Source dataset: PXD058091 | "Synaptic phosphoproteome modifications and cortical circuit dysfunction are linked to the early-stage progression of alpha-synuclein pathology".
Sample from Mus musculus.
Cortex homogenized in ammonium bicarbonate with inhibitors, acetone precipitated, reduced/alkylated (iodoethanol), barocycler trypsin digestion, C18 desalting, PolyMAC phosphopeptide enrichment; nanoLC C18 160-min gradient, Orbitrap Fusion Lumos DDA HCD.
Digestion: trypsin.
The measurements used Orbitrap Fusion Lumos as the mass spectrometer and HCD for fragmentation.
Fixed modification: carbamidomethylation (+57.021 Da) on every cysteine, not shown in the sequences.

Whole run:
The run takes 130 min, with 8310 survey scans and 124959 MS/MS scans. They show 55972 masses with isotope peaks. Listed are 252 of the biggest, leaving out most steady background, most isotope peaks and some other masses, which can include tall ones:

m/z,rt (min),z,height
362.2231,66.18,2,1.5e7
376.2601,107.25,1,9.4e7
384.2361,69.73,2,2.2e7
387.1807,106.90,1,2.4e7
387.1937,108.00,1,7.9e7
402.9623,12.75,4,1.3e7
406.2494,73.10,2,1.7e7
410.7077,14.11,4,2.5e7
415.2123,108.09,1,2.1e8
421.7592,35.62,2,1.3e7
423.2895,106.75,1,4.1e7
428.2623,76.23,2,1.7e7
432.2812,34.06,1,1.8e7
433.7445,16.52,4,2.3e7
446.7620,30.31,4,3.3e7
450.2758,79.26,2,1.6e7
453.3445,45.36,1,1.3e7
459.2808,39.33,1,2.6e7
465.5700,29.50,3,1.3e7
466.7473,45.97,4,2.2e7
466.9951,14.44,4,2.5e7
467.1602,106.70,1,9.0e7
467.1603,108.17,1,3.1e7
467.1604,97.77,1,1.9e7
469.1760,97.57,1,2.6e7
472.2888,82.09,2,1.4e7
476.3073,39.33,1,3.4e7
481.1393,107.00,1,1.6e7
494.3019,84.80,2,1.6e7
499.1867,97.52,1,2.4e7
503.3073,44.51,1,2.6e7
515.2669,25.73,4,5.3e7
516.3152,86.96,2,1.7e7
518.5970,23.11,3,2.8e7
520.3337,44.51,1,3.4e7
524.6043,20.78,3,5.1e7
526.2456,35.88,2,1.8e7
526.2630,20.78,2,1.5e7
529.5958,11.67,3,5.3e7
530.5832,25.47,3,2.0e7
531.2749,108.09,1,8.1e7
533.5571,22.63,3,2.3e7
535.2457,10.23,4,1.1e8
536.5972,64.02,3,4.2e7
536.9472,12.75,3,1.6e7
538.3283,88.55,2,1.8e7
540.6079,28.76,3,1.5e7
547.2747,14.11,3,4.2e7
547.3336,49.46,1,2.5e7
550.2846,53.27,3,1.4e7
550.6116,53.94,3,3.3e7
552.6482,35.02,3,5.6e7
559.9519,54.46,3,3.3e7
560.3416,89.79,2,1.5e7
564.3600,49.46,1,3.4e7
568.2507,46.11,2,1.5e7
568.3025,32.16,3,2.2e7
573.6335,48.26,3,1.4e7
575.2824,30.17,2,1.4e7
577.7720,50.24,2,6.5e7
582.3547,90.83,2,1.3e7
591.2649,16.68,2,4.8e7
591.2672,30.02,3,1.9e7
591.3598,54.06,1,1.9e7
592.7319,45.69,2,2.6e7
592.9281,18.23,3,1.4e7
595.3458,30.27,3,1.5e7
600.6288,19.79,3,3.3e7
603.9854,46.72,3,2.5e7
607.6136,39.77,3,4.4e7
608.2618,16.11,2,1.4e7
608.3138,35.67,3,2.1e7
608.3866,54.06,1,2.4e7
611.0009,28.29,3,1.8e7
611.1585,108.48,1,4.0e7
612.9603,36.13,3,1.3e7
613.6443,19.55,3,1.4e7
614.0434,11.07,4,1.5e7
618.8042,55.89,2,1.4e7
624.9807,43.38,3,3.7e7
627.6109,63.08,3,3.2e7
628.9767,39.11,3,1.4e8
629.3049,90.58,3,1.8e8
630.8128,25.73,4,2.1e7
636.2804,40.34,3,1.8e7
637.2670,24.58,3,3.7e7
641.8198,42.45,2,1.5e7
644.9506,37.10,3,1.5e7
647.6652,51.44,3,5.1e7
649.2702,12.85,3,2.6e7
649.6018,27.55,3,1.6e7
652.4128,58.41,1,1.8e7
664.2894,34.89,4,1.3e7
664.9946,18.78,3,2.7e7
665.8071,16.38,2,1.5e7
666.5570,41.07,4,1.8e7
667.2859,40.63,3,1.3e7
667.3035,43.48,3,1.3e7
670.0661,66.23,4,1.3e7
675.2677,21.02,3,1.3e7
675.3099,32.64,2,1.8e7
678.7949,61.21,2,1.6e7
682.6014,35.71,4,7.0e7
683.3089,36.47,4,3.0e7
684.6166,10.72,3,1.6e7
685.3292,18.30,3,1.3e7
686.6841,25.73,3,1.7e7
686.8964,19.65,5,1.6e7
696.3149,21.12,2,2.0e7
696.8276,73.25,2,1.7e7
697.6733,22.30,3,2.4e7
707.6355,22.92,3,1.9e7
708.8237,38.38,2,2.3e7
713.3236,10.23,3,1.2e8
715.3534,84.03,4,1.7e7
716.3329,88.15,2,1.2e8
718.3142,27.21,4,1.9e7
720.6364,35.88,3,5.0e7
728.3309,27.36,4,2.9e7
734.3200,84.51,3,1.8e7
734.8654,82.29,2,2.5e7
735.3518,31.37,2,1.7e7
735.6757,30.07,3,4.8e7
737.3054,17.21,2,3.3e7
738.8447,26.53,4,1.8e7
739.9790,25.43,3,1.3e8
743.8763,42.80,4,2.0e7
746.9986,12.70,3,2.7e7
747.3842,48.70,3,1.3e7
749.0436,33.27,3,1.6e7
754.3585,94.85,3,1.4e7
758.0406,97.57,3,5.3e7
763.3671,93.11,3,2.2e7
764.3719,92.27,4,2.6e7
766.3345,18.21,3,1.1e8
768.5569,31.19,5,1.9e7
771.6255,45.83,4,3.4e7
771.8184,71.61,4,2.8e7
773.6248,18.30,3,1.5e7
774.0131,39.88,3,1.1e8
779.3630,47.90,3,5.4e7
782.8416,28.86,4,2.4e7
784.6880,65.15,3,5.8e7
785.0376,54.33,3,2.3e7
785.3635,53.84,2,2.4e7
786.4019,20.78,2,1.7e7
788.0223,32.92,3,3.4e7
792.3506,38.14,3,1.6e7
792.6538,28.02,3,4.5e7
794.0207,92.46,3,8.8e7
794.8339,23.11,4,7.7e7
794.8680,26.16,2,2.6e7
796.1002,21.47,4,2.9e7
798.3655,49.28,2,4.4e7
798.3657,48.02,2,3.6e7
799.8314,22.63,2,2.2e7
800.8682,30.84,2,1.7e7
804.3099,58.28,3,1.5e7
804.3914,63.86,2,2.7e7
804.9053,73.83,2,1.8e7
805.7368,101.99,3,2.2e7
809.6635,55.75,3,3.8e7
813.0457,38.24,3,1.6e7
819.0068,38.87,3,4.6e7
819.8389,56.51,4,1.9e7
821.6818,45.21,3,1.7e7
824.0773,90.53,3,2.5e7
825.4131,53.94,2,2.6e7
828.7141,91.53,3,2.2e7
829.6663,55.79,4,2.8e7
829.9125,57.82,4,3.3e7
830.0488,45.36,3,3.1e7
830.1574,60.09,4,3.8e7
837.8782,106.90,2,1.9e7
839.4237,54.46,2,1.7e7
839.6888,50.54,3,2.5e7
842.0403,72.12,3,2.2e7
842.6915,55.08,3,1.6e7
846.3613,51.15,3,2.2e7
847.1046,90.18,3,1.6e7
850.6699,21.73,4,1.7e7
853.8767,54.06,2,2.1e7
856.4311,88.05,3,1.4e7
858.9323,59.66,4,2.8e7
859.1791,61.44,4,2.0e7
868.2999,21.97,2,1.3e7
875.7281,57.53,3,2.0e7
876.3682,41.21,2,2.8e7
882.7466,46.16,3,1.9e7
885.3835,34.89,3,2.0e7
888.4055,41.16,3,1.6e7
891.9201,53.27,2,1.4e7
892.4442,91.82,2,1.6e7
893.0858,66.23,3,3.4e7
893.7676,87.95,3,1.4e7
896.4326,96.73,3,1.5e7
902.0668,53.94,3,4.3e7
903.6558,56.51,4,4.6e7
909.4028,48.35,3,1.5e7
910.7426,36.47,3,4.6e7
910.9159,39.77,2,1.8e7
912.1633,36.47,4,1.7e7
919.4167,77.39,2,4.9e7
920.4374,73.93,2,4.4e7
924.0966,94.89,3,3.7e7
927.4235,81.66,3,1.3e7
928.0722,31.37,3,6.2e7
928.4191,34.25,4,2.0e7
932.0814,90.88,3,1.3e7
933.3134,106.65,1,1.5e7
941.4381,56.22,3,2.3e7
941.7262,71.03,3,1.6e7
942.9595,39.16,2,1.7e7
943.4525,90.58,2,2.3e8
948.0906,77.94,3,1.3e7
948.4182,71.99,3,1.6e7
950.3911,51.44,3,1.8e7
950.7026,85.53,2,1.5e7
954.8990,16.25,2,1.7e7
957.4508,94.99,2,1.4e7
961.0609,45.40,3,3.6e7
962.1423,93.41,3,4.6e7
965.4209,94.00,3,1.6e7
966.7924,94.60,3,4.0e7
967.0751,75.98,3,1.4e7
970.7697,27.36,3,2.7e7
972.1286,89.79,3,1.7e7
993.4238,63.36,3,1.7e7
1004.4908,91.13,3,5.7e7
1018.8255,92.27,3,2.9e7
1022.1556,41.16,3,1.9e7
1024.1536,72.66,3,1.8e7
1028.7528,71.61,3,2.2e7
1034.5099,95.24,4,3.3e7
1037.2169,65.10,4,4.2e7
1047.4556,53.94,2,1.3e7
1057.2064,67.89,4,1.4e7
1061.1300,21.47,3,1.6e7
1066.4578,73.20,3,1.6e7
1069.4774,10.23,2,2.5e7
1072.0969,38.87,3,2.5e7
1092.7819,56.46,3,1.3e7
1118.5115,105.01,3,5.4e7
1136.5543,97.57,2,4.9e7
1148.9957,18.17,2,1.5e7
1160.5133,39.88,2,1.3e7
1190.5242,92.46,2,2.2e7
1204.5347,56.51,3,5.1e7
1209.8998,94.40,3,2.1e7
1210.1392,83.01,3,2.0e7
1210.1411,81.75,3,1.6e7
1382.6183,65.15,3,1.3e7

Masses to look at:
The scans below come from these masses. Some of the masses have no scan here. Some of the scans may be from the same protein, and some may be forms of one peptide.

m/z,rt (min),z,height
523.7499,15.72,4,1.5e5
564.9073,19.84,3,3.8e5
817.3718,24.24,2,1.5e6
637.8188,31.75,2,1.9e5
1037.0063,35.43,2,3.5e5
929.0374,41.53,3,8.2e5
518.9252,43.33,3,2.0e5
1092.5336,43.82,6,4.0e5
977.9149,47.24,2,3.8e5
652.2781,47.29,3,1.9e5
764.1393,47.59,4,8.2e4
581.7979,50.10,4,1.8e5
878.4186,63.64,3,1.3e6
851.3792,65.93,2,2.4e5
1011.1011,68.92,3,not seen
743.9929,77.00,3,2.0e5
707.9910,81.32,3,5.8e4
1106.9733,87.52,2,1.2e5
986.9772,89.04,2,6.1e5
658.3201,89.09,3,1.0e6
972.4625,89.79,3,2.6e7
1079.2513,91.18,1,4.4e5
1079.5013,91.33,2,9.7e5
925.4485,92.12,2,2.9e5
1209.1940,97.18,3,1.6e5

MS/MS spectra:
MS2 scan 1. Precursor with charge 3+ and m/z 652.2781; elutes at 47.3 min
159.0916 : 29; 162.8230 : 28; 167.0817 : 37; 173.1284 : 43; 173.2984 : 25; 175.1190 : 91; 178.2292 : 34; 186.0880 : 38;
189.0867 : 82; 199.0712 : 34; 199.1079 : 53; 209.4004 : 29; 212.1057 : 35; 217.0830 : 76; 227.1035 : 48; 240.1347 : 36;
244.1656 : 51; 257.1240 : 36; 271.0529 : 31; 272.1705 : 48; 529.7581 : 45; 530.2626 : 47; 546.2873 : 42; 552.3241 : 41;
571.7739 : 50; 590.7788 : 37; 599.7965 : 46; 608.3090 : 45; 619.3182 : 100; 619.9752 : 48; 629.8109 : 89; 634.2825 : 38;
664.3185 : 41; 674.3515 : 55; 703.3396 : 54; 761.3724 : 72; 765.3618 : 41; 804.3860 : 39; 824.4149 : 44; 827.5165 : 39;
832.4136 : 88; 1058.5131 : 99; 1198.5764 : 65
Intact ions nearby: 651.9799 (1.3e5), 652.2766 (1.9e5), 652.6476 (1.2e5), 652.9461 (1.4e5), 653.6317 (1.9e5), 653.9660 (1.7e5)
Annotation: 159.0916 is immonium W, 175.1190 is y1, 186.0880 is int(GGA), 189.0867 is a2, 199.0712 is b2-H2O, 217.0830 is b2, 257.1240 is int(GGAA), 529.7581 is y9++, 530.2626 is y9++ isotope, 546.2873 is y4, 599.7965 is y11-H3PO4++, 674.3515 is y5, 761.3724 is y6, 832.4136 is y7, 1058.5131 is y9, 1198.5764 is y11-H3PO4
Peptide candidates:
#1 SEGGAAWGT(+79.97)PEASQEELR	0.90
Protein: Striated muscle-specific serine/threonine-protein kinase (Speg, Q62407)

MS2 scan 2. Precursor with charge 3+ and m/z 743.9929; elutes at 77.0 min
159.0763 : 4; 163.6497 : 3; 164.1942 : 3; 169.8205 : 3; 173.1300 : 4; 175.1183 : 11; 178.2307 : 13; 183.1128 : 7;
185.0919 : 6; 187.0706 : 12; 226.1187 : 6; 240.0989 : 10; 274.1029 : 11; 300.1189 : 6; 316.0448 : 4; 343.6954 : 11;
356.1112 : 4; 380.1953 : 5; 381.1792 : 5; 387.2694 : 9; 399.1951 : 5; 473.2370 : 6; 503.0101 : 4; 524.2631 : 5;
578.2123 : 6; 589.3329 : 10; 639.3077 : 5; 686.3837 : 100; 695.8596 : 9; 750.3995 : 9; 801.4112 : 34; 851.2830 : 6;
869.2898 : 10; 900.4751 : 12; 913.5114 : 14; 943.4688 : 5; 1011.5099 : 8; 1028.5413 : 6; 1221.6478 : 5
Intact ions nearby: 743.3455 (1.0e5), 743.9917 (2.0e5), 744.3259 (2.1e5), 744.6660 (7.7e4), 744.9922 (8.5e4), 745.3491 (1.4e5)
Annotation: 159.0763 is int(GE-CO), 175.1183 is y1, 185.0919 is int(PS), 187.0706 is int(GE), 300.1189 is int(DPS), 343.6954 is y6++, 387.2694 is y3, 589.3329 is y5, 686.3837 is y6, 801.4112 is y7, 851.2830 is b7-H2O, 869.2898 is b7, 900.4751 is y8, 1011.5099 is y9-NH3, 1028.5413 is y9
Peptide candidates:
#1 QSS(+79.97)IEEDFGEQVDPSDVIR	0.45
#2 QS(+79.97)SIEEDFGEQVDPSDVIR	0.40
Protein: RIMS-binding protein 2 (Rimbp2, A0A571BDA2)

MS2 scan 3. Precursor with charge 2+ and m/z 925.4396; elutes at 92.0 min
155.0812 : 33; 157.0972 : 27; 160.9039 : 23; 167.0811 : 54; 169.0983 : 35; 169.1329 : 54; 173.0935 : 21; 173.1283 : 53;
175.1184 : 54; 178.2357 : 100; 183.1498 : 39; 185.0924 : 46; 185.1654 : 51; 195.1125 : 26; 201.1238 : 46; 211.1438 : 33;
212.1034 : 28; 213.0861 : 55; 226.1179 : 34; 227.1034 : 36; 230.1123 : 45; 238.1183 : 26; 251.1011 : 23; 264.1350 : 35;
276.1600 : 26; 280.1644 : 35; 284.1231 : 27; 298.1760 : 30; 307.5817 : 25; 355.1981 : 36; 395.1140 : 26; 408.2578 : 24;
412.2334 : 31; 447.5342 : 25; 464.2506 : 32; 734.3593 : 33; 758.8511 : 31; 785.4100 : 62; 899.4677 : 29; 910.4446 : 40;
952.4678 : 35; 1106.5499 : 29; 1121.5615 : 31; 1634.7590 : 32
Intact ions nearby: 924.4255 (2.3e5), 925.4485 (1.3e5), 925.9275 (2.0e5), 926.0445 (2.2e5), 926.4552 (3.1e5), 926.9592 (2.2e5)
Annotation: 175.1184 is y1, 183.1498 is a2, 211.1438 is b2, 280.1644 is b3-H2O, 298.1760 is b3, 355.1981 is b4
Peptide candidates:
#1 LPSGSGPAS(+79.97)PTTGSAVDIR	0.30
#2 LPSGSGPASPTTGS(+79.97)AVDIR	0.10
#3 LPSGSGPASPTT(+79.97)GSAVDIR	0.05
#4 LPSGSGPASPT(+79.97)TGSAVDIR	0.05
#5 none of these	0.50
Protein: AHNAK nucleoprotein (Ahnak, E9Q616), if the peptide is right

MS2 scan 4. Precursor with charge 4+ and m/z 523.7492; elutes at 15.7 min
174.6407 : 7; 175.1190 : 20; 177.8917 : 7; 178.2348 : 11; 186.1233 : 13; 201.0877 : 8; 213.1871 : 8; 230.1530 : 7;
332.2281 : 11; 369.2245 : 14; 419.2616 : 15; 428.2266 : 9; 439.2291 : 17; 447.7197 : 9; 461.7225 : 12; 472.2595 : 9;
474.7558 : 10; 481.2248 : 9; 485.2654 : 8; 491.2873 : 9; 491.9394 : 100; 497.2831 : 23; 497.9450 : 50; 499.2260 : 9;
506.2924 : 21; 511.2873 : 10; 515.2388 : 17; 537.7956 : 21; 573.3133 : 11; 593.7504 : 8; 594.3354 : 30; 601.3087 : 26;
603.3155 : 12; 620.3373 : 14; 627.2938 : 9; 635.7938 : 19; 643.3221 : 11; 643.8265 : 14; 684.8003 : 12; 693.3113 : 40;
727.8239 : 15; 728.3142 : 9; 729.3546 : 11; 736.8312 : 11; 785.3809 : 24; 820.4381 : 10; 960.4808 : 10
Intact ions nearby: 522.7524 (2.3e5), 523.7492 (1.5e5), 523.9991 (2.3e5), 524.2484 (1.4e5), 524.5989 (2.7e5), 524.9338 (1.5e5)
Annotation: 332.2281 is y3, 419.2616 is y4, 461.7225 is b7++, 506.2924 is y5, 603.3155 is y6-NH3, 620.3373 is y6, 635.7938 is b10++, 684.8003 is b11-NH3++, 693.3113 is b11++, 727.8239 is b12-H2O++, 728.3142 is b12-NH3++, 736.8312 is b12++, 785.3809 is b6
Peptide candidates:
#1 EREEQIHFSNDSNSSGKK	0.90
Protein: Isoform 4 of Microtubule-associated protein 4 (Map4, P27546-4) (or a close relative)

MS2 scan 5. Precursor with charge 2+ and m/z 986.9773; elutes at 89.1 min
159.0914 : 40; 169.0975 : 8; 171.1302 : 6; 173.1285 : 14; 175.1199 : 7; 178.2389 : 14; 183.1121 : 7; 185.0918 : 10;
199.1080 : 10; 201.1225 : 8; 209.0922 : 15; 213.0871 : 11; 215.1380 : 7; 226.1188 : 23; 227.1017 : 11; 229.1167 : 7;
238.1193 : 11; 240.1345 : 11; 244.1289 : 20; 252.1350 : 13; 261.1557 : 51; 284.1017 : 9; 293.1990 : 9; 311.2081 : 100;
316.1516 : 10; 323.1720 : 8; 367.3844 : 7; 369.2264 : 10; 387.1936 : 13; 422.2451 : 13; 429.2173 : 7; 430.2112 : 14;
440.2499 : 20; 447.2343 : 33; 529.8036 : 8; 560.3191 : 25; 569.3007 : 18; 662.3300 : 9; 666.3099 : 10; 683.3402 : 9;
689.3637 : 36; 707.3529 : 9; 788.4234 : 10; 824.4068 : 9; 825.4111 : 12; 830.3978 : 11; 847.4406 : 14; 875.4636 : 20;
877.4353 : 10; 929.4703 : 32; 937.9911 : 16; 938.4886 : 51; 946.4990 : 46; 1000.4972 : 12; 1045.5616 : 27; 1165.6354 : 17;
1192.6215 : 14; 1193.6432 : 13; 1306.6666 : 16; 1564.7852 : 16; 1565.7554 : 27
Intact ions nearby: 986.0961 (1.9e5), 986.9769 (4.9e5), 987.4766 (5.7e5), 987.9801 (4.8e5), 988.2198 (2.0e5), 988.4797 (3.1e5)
Annotation: 159.0914 is immonium W, 183.1121 is b2-H3PO4, 201.1225 is int(VE-CO), 229.1167 is int(VE), 244.1289 is y2-NH3, 261.1557 is y2, 311.2081 is b3-H3PO4, 316.1516 is int(SVE), 430.2112 is y3-NH3, 440.2499 is b4-H3PO4, 447.2343 is y3, 560.3191 is y4, 569.3007 is b5-H3PO4, 683.3402 is b6-H3PO4, 689.3637 is y5, 788.4234 is y6, 830.3978 is b7-H3PO4, 875.4636 is y7, 929.4703 is b8-H3PO4, 937.9911 is prec-H3PO4++, 946.4990 is y8, 1000.4972 is b9-H3PO4, 1045.5616 is y9, 1192.6215 is y10, 1306.6666 is y11, 1564.7852 is y13
Peptide candidates:
#1 S(+79.97)LKEENFVASVELWNK	0.99
Protein: MAP kinase-activating death domain protein (Madd, Q80U28)

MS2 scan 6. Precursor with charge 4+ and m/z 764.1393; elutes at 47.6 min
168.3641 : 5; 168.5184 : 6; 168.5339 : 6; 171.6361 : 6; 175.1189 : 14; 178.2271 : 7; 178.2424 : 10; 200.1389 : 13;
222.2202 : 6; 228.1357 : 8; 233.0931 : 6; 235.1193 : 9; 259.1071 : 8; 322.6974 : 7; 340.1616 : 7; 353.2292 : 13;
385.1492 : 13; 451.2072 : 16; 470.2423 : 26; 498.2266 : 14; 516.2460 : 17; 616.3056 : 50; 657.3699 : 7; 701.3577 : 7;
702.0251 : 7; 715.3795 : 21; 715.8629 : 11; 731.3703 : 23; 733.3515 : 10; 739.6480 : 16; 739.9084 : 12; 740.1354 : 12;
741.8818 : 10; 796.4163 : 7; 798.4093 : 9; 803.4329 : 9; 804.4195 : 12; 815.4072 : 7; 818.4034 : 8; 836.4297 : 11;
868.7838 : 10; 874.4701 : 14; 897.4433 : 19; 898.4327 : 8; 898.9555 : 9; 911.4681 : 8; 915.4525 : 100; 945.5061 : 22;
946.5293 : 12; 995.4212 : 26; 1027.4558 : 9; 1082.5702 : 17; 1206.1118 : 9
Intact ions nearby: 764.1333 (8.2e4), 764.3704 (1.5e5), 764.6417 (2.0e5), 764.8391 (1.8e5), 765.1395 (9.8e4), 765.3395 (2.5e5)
Annotation: 175.1189 is y1, 322.6974 is b6-H3PO4++, 340.1616 is int(PNQ), 353.2292 is b3-H3PO4, 451.2072 is b3, 701.3577 is y19+++, 731.3703 is y13++, 739.6480 is prec-H3PO4++++, 803.4329 is y7, 874.4701 is y8, 898.9555 is y16++, 945.5061 is y9, 1082.5702 is y10
Peptide candidates:
#1 LRT(+79.97)PPPPLPHAHTPNQHHAASINSLNR	0.90
Protein: Teneurin-4 (Tenm4, Q3UHK6)

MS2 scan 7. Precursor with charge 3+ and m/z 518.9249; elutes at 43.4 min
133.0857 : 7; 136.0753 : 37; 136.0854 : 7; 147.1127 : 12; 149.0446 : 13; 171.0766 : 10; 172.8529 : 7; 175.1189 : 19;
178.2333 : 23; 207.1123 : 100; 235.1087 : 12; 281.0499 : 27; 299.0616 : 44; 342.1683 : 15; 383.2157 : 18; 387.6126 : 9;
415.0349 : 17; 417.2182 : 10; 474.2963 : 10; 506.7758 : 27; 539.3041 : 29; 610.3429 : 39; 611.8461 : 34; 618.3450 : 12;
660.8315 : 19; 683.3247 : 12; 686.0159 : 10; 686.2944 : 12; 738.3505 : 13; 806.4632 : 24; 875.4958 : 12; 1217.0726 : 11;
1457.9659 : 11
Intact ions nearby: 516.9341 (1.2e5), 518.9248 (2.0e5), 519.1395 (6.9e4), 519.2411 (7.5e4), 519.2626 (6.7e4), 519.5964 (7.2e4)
Annotation: 175.1189 is y1, 207.1123 is a2, 235.1087 is b2, 383.2157 is y3, 506.7758 is y10-H3PO4++, 539.3041 is y5, 610.3429 is y6, 611.8461 is y12-H3PO4++, 660.8315 is y12++, 806.4632 is y8
Peptide candidates:
#1 SFPLHS(+79.97)PVAGVAHR	0.99
Protein: Neuralized-like protein 4 (Neurl4, Q5NCX5)

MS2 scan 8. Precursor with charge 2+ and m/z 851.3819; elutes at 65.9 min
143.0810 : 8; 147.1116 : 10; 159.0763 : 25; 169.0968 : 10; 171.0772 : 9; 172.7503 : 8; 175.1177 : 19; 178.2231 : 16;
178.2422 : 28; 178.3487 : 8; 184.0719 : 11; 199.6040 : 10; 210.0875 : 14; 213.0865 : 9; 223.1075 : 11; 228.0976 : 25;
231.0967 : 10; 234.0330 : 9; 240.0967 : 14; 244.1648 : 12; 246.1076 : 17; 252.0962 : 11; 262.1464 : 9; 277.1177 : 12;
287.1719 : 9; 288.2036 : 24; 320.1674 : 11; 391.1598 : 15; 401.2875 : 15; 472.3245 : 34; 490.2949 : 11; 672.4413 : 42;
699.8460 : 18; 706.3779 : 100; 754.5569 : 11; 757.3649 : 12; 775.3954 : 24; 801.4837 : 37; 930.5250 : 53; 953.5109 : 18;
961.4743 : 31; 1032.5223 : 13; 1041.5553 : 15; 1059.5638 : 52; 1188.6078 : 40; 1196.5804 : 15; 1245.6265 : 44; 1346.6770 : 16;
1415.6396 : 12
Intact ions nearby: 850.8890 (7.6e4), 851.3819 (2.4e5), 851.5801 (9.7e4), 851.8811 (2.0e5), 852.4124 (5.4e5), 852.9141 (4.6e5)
Annotation: 159.0763 is int(TG), 171.0772 is b2-H3PO4, 175.1177 is y1, 228.0976 is int(STG-H2O), 246.1076 is int(STG), 288.2036 is y2, 401.2875 is y3, 472.3245 is y4, 672.4413 is y6, 801.4837 is y7, 930.5250 is y8, 1041.5553 is y9-H2O, 1059.5638 is y9, 1188.6078 is y10, 1245.6265 is y11, 1346.6770 is y12
Peptide candidates:
#1 TS(+79.97)STGEEEESLAILR	0.70
#2 T(+79.97)SSTGEEEESLAILR	0.20
#3 TSS(+79.97)TGEEEESLAILR	0.05
Protein: Guanine nucleotide exchange factor DBS (Mcf2l, Q64096)

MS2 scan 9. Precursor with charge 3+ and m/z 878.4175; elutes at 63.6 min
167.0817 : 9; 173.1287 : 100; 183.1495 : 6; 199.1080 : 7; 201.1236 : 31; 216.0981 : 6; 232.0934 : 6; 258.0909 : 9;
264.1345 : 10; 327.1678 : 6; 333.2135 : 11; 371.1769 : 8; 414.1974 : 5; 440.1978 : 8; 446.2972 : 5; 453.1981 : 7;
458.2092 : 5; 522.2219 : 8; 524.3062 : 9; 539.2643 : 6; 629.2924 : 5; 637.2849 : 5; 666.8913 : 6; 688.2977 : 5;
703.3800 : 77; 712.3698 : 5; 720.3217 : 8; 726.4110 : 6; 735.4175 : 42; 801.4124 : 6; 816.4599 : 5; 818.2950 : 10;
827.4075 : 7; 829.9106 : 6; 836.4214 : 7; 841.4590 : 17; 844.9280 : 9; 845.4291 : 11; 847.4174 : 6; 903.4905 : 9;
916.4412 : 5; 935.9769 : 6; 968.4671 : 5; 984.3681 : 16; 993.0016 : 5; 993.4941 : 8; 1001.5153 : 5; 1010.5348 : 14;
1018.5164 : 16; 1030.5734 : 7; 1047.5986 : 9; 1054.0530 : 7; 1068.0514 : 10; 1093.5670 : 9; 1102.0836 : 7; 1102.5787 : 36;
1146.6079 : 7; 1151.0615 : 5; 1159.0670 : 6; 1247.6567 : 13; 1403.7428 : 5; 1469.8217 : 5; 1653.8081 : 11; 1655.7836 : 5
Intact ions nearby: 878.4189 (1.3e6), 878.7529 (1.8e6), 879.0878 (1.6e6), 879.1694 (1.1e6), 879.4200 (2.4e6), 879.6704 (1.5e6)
Annotation: 173.1287 is a2, 201.1236 is b2, 216.0981 is int(TN), 232.0934 is int(SGS), 258.0909 is int(PC), 327.1678 is b4-H2O, 333.2135 is y3, 414.1974 is b5-H2O, 446.2972 is y4, 629.2924 is b7-H2O, 703.3800 is y6, 801.4124 is y15-H3PO4++, 816.4599 is y7, 844.9280 is y16-H3PO4++, 845.4291 is y16-H3PO4++ isotope, 847.4174 is b9, 903.4905 is y8, 916.4412 is b10-H2O, 1018.5164 is y9, 1146.6079 is y10, 1247.6567 is y11, 1403.7428 is y13
Peptide candidates:
#1 SLSGSTNTVSS(+79.97)EGVTKDSIPCLSVK	0.75
#2 SLSGSTNTVS(+79.97)SEGVTKDSIPCLSVK	0.20
Protein: Syntaxin-binding protein 5-like (Stxbp5l, Q5DQR4)

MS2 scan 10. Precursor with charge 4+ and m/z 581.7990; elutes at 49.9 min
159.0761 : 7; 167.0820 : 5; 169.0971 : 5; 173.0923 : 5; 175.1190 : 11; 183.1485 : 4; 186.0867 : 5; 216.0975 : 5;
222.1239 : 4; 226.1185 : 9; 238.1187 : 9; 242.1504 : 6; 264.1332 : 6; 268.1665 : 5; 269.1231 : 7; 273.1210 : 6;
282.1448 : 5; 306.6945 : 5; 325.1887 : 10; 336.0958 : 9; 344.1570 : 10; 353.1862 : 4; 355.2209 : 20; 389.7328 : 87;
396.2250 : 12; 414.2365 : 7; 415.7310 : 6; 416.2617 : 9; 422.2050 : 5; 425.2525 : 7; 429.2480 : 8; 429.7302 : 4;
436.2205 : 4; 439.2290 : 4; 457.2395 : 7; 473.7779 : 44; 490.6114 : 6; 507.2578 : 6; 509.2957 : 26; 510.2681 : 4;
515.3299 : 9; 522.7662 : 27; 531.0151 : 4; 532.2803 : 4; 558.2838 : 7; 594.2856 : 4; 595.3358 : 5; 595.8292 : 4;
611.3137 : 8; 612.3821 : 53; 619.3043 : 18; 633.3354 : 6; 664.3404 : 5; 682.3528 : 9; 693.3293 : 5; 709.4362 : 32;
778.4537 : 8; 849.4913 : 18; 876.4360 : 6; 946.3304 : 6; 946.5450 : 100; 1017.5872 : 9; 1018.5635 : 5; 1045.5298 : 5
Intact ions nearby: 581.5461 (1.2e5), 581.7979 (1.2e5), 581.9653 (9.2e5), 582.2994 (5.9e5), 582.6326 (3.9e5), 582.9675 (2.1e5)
Annotation: 175.1190 is y1, 306.6945 is y5++, 355.2209 is y6++, 416.2617 is y3, 515.3299 is y4, 612.3821 is y5, 709.4362 is y6
Peptide candidates:
#1 DNFFDLIFRMWEPPVLQR via the M+1 peak	0.85
#2 DN(+0.98)FFDLIFRMWEPPVLQR	0.05
Protein: Vomeronasal 2, receptor 29 (Vmn2r29, L7N2D4)

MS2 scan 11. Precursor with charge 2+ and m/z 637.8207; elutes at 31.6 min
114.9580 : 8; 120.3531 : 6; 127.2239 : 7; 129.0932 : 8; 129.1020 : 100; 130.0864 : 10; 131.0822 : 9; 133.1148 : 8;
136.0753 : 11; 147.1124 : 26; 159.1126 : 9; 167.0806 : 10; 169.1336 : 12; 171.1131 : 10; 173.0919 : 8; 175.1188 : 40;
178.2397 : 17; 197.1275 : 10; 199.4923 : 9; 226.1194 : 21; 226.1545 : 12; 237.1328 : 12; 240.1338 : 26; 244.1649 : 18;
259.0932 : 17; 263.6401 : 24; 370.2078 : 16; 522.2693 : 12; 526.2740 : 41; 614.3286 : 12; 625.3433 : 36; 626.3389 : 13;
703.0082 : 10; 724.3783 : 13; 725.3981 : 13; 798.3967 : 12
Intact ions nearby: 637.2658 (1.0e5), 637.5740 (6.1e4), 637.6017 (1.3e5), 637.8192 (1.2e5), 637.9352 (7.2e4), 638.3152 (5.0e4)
Annotation: none made
Peptide candidates: none found

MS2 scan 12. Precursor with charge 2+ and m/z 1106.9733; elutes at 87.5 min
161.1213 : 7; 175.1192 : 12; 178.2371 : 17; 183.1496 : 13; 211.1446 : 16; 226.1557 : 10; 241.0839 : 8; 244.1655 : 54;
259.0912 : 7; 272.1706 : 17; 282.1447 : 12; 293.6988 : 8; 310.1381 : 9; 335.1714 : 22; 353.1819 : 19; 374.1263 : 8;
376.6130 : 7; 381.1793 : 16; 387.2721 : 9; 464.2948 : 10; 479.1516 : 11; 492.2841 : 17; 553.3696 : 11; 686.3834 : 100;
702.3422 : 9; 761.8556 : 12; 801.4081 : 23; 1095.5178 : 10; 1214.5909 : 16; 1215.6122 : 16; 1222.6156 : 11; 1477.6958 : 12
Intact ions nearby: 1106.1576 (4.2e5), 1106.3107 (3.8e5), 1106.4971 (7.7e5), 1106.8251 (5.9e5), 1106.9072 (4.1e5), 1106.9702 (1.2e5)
Annotation: 175.1192 is y1, 381.1793 is b4-H3PO4, 387.2721 is y3, 479.1516 is b4, 686.3834 is y6, 801.4081 is y7, 1214.5909 is y11
Peptide candidates:
#1 (-17.03)-QS(+79.97)SIEEDFGEQVDPSDVIR	0.50
#2 (-17.03)-QSS(+79.97)IEEDFGEQVDPSDVIR	0.35
Protein: RIMS-binding protein 2 (Rimbp2, A0A571BDA2)

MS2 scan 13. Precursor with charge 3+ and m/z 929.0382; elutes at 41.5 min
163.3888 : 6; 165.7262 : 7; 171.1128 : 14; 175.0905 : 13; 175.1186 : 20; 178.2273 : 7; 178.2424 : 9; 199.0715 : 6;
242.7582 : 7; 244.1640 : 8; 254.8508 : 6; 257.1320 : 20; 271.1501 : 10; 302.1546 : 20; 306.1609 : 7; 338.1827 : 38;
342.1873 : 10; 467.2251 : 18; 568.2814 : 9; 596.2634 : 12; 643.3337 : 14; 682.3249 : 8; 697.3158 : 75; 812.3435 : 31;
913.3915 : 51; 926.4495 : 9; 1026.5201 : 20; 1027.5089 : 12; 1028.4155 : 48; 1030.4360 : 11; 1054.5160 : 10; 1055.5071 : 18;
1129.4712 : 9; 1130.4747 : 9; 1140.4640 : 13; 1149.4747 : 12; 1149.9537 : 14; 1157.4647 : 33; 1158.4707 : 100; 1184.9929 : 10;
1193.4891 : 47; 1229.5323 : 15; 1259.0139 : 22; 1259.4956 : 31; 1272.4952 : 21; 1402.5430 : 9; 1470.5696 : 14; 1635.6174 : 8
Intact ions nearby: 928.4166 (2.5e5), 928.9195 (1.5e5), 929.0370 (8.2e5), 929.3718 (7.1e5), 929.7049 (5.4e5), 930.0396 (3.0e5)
Annotation: 171.1128 is b2, 175.1186 is y1, 271.1501 is int(GGR), 302.1546 is b3, 338.1827 is y2, 342.1873 is int(AGGR), 467.2251 is y3, 596.2634 is y4, 643.3337 is b7, 697.3158 is y5, 812.3435 is y6, 913.3915 is y7, 926.4495 is b10, 1026.5201 is a11, 1028.4155 is y8, 1054.5160 is b11, 1129.4712 is y19-H3PO4++, 1149.9537 is y18++, 1157.4647 is y9, 1193.4891 is y21-H3PO4++, 1259.0139 is y22-H3PO4++, 1272.4952 is y10, 1470.5696 is y12-H3PO4
Peptide candidates:
#1 GLMAGGRPEGQYS(+79.97)EDEDTDTEEYR	0.99
Protein: Chaperone Ric-8A (Ric8a, Q3TIR3)

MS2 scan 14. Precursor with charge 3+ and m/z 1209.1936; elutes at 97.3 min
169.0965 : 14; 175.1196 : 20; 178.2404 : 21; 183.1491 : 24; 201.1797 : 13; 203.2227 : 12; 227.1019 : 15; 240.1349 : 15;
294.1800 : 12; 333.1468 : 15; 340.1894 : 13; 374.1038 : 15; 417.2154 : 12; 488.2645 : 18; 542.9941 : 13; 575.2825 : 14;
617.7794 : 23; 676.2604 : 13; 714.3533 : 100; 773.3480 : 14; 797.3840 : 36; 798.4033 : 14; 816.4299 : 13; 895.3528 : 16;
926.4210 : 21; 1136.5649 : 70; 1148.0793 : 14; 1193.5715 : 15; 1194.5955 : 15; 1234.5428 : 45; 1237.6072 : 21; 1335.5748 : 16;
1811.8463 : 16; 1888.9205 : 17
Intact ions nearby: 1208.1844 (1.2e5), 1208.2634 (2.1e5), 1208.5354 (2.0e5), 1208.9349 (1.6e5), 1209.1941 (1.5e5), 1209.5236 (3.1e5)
Annotation: 175.1196 is y1, 227.1019 is int(PE), 417.2154 is y3, 488.2645 is y4, 575.2825 is b5-H2O, 617.7794 is y10++, 714.3533 is y6, 797.3840 is y7-H3PO4, 895.3528 is y7, 926.4210 is y8-H3PO4, 1136.5649 is y10-H3PO4, 1234.5428 is y10, 1237.6072 is y11-H3PO4, 1335.5748 is y11
Peptide candidates:
#1 LTYSQEMCDNIQDM(+15.99)LGDLFTPIET(+79.97)PEAQNR	0.55
#2 LTYSQEM(+15.99)CDNIQDMLGDLFTPIET(+79.97)PEAQNR	0.35
Protein: Syntaxin-binding protein 5-like (Stxbp5l, Q5DQR4)

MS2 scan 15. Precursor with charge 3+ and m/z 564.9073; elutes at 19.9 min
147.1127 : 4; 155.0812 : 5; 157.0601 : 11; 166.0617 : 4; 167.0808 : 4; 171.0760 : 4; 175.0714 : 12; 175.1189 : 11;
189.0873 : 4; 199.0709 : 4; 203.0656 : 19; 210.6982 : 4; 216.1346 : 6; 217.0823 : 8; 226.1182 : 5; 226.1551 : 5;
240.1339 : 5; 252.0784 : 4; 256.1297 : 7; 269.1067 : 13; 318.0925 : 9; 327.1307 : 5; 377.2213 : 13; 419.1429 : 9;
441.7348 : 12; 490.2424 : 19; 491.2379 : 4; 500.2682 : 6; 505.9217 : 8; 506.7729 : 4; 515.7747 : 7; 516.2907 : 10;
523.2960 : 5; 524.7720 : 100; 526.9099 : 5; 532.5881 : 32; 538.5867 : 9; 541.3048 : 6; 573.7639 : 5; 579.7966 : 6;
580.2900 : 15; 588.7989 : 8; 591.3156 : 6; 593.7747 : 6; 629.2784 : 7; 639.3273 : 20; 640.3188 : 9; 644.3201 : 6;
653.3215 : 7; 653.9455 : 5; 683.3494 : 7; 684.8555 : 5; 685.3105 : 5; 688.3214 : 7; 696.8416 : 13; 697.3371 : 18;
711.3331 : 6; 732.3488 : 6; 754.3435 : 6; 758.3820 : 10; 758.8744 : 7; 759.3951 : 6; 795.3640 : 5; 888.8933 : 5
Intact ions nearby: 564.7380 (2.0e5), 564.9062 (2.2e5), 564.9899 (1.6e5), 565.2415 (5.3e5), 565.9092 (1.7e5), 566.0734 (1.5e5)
Annotation: 175.0714 is a2, 175.1189 is y1, 189.0873 is int(DT-CO), 199.0709 is int(DT-H2O), 203.0656 is b2, 217.0823 is int(DT), 226.1182 is int(QP), 318.0925 is b3, 419.1429 is b4, 441.7348 is y7++, 500.2682 is y4, 524.7720 is y9-H3PO4++, 573.7639 is y9++, 588.7989 is y10-H3PO4++, 629.2784 is y10-NH3++, 639.3273 is y5-NH3, 688.3214 is y11++, 696.8416 is y12-H3PO4++, 697.3371 is y12-H3PO4++ isotope, 754.3435 is y13-H3PO4++
Peptide candidates:
#1 SDDTQPS(+79.97)PERPMPR	0.99
Protein: RIMS-binding protein 2 (Rimbp2, A0A571BDA2)

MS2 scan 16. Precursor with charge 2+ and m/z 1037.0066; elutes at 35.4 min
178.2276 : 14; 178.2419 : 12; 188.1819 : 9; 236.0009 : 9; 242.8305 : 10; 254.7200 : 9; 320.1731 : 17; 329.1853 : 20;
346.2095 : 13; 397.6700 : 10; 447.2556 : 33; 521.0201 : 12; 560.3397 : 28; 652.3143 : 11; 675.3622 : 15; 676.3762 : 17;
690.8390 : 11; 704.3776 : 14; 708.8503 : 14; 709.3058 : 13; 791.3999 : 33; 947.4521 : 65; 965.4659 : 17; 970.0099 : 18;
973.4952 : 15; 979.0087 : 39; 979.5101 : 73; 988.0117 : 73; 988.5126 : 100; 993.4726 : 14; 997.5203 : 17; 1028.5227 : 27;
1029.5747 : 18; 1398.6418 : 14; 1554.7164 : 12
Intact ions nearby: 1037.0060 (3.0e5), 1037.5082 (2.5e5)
Annotation: 320.1731 is b2, 329.1853 is y3-NH3, 346.2095 is y3, 447.2556 is y4, 560.3397 is y5, 675.3622 is y6, 676.3762 is a6, 704.3776 is b6, 791.3999 is b7, 947.4521 is b9-H3PO4, 988.0117 is prec-H3PO4++, 988.5126 is prec-H3PO4++ isotope, 1398.6418 is b12
Peptide candidates:
#1 RYPSSISSS(+79.97)PQKDLTQAK	0.65
#2 RYPSSISS(+79.97)SPQKDLTQAK	0.25
Protein: Ubiquitin-associated protein 2-like (Ubap2l, Q80X50)

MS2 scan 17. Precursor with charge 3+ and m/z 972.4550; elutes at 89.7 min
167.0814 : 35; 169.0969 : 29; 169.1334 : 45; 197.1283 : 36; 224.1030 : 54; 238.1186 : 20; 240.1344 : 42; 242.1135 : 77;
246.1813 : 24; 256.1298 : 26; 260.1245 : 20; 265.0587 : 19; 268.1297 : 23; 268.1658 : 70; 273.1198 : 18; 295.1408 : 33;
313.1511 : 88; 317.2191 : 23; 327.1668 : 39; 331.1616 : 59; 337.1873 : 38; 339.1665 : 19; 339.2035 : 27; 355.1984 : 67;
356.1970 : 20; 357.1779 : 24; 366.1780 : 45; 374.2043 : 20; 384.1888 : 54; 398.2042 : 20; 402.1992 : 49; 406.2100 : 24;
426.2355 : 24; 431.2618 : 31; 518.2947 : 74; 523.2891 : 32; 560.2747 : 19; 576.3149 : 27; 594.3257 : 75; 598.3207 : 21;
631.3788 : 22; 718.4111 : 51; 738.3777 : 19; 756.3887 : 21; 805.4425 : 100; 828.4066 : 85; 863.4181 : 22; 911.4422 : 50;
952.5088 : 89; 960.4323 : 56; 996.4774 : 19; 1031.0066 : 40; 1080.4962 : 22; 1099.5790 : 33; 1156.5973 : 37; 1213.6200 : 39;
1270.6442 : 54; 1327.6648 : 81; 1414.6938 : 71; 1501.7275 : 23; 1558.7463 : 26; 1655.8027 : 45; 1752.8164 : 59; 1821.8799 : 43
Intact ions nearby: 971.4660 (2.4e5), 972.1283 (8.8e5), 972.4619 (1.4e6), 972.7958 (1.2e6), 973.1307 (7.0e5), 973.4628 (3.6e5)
Annotation: 598.3207 is y5, 911.4422 is b16++, 1821.8799 is b16
Peptide candidates:
#1 LQCTQGKDYSDALDILIES(+79.97)SKEHGK	0.25
#2 LQCTQGKDYSDALDILIESS(+79.97)KEHGK	0.15
#3 LQCTQGKDY(+79.97)SDALDILIESSKEHGK	0.10
#4 none of these	0.50
Protein: Cytochrome P450 26B1 (Cyp26b1, Q811W2), if the peptide is right

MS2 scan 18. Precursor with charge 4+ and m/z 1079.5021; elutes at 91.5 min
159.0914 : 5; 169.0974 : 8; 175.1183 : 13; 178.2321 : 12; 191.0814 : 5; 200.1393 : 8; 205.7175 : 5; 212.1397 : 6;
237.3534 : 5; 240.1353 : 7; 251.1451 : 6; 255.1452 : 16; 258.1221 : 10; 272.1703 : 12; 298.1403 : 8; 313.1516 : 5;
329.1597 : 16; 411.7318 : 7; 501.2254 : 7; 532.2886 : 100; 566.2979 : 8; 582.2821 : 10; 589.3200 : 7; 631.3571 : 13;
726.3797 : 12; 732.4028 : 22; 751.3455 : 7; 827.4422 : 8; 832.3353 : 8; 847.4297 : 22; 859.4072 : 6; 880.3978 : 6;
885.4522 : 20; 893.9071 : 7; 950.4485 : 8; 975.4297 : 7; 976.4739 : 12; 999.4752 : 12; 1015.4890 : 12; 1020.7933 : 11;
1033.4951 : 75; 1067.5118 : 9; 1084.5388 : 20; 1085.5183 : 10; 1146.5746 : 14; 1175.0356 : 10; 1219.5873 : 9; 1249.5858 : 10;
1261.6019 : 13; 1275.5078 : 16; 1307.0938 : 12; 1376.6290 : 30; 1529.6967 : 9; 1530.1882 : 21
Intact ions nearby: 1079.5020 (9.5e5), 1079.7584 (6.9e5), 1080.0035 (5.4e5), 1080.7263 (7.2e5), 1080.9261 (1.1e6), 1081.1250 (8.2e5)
Annotation: 175.1183 is y1, 255.1452 is y2-NH3, 272.1703 is y2, 298.1403 is b3-H2O, 532.2886 is y4, 566.2979 is b5, 631.3571 is y5, 732.4028 is y6, 847.4297 is y7, 885.4522 is b8-H3PO4, 976.4739 is y8, 1015.4890 is y9-H2O, 1033.4951 is y9, 1146.5746 is y10, 1261.6019 is y11, 1376.6290 is y12
Peptide candidates:
#1 DSILHLHS(+79.97)PTQVDSGITDNGGGTLDVNIDDIGEDTVPYPR via the M+2 peak	0.50
#2 DSILHLHSPTQVDSGIT(+79.97)DN(+0.98)GGGTLDVNIDDIGEDTVPYPR via the M+1 peak	0.15
#3 DSILHLHSPTQVDS(+79.97)GITDNGGGTLDVNIDDIGEDTVPYPR via the M+2 peak	0.05
#4 none of these	0.30
Protein: RIMS-binding protein 2 (Rimbp2, A0A571BDA2), if the peptide is right

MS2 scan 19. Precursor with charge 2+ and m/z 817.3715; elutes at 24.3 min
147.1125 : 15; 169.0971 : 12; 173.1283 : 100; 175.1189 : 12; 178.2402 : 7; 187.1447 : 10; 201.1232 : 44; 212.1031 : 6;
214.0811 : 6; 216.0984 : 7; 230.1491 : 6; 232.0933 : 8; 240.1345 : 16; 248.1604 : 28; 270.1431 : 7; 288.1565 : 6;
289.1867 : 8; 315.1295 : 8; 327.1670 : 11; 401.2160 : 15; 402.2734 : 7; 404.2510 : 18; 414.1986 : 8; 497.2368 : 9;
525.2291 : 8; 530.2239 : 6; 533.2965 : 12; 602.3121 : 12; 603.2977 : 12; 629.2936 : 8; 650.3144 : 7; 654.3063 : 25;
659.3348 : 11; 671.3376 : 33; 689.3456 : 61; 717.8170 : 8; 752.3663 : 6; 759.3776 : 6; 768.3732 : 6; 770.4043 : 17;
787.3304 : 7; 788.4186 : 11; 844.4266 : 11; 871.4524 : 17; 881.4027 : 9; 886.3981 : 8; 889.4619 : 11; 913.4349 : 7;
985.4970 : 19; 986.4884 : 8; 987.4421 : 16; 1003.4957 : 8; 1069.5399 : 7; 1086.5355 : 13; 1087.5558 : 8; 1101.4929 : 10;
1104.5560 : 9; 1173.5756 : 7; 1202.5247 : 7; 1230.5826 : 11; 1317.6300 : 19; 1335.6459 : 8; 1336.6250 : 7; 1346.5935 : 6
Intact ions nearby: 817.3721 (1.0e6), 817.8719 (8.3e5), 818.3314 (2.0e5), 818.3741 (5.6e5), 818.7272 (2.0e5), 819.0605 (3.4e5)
Annotation: 147.1125 is y1, 173.1283 is a2, 201.1232 is b2, 214.0811 is int(SGS-H2O), 216.0984 is int(TN), 230.1491 is y2-H2O, 232.0933 is int(SGS), 248.1604 is y2, 270.1431 is b3-H2O, 288.1565 is b3, 327.1670 is b4-H2O, 404.2510 is y4, 414.1986 is b5-H2O, 533.2965 is y5, 602.3121 is y6-H3PO4, 629.2936 is b7-H2O, 689.3456 is y7-H3PO4, 768.3732 is prec-H3PO4++, 787.3304 is y7, 788.4186 is y8-H3PO4, 886.3981 is y8, 889.4619 is y9-H3PO4, 987.4421 is y9, 1003.4957 is y10-H3PO4, 1101.4929 is y10, 1104.5560 is y11-H3PO4, 1202.5247 is y11, 1335.6459 is y14-H3PO4, 1346.5935 is y13
Peptide candidates:
#1 SLSGSTNTVSS(+79.97)EGVTK	0.85
#2 SLSGSTNTVS(+79.97)SEGVTK	0.15
Protein: Syntaxin-binding protein 5-like (Stxbp5l, Q5DQR4)

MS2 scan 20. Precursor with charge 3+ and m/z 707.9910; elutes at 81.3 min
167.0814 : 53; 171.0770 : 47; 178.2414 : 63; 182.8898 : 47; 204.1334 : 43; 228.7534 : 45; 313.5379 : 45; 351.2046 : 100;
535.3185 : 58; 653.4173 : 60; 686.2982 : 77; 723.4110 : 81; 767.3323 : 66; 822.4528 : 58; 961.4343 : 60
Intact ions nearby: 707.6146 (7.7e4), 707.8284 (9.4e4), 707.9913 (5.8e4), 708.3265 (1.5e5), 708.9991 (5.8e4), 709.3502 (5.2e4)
Annotation: 204.1334 is y2, 351.2046 is y3, 535.3185 is y5, 686.2982 is b7-H2O, 723.4110 is y7, 961.4343 is y9
Peptide candidates:
#1 ATLSDSEIETNS(+79.97)ATSAIFGK	0.40
#2 ATLSDS(+79.97)EIETNSATSAIFGK	0.15
#3 ATLS(+79.97)DSEIETNSATSAIFGK	0.15
#4 ATLSDSEIET(+79.97)NSATSAIFGK	0.05
#5 none of these	0.25
Protein: MAP kinase-activating death domain protein (Madd, Q80U28), if the peptide is right

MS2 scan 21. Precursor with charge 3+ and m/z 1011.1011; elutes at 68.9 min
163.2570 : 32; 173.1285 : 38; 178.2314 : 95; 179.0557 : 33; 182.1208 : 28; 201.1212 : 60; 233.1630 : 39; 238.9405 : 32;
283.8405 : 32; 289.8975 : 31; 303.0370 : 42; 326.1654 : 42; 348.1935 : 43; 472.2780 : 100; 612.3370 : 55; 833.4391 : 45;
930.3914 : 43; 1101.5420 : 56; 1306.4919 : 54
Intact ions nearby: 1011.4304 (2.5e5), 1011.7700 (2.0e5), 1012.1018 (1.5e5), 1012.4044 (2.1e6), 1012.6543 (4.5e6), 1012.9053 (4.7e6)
Annotation: 173.1285 is a2, 201.1212 is b2, 348.1935 is b3, 472.2780 is y4, 612.3370 is y6-H3PO4, 930.3914 is y8
Peptide candidates:
#1 SLFLEQSSAGQYTNSDEEDGYAS(+79.97)PEVK	0.60
#2 none of these	0.40
Protein: RIMS-binding protein 2 (Rimbp2, A0A571BDA2), if the peptide is right

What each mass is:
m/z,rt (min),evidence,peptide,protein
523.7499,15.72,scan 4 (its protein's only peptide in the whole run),EREEQIHFSNDSNSSGKK,Map4 (or a close relative) (rests on one peptide)
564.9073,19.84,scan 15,SDDTQPS(+79.97)PERPMPR,Rimbp2
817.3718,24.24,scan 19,SLSGSTNTVSS(+79.97)EGVTK (site uncertain),Stxbp5l
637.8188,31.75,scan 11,unlabelled,-
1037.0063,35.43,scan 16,RYPSSISSS(+79.97)PQKDLTQAK (site uncertain),Ubap2l
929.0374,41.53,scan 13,GLMAGGRPEGQYS(+79.97)EDEDTDTEEYR,Ric8a
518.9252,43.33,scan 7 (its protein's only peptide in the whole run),SFPLHS(+79.97)PVAGVAHR,Neurl4 (rests on one peptide)
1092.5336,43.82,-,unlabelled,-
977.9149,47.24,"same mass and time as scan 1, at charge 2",SEGGAAWGT(+79.97)PEASQEELR,Speg
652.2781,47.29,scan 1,SEGGAAWGT(+79.97)PEASQEELR,Speg
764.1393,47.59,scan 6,LRT(+79.97)PPPPLPHAHTPNQHHAASINSLNR,Tenm4
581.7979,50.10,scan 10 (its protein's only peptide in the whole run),DNFFDLIFRMWEPPVLQR via the M+1 peak,Vmn2r29 (rests on one peptide)
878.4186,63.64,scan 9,SLSGSTNTVSS(+79.97)EGVTKDSIPCLSVK (site uncertain),Stxbp5l
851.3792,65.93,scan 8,TS(+79.97)STGEEEESLAILR (site uncertain),Mcf2l
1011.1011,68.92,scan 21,SLFLEQSSAGQYTNSDEEDGYAS(+79.97)PEVK (uncertain),"Rimbp2, if the peptide is right"
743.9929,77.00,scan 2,QSS(+79.97)IEEDFGEQVDPSDVIR (site uncertain),Rimbp2
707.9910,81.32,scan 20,ATLSDSEIETNS(+79.97)ATSAIFGK (only a guess),"Madd, if the peptide is right"
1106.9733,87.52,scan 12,(-17.03)-QS(+79.97)SIEEDFGEQVDPSDVIR (site uncertain),Rimbp2
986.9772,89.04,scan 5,S(+79.97)LKEENFVASVELWNK,Madd
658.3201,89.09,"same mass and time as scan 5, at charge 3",S(+79.97)LKEENFVASVELWNK,Madd
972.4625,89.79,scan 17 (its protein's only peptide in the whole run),LQCTQGKDYSDALDILIES(+79.97)SKEHGK (only a guess),"Cyp26b1, if the peptide is right (rests on one peptide)"
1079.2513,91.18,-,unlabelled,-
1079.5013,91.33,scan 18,DSILHLHS(+79.97)PTQVDSGITDNGGGTLDVNIDDIGEDTVPYPR via the M+2 peak (uncertain),"Rimbp2, if the peptide is right"
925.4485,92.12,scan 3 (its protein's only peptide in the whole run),LPSGSGPAS(+79.97)PTTGSAVDIR (only a guess),"Ahnak, if the peptide is right (rests on one peptide)"
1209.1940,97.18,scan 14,LTYSQEMCDNIQDM(+15.99)LGDLFTPIET(+79.97)PEAQNR (site uncertain),Stxbp5l

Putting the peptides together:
- Scans 2, 12 and 15: 2 peptides of RIMS-binding protein 2 (Rimbp2, A0A571BDA2). These scans cover residues 946-978 of its 1291 residues. Scans 18 and 21 may belong here too.
- Scans 9, 14 and 19: 3 peptides of Syntaxin-binding protein 5-like (Stxbp5l, Q5DQR4). These scans cover residues 588-612 and 1050-1079 of its 1185 residues.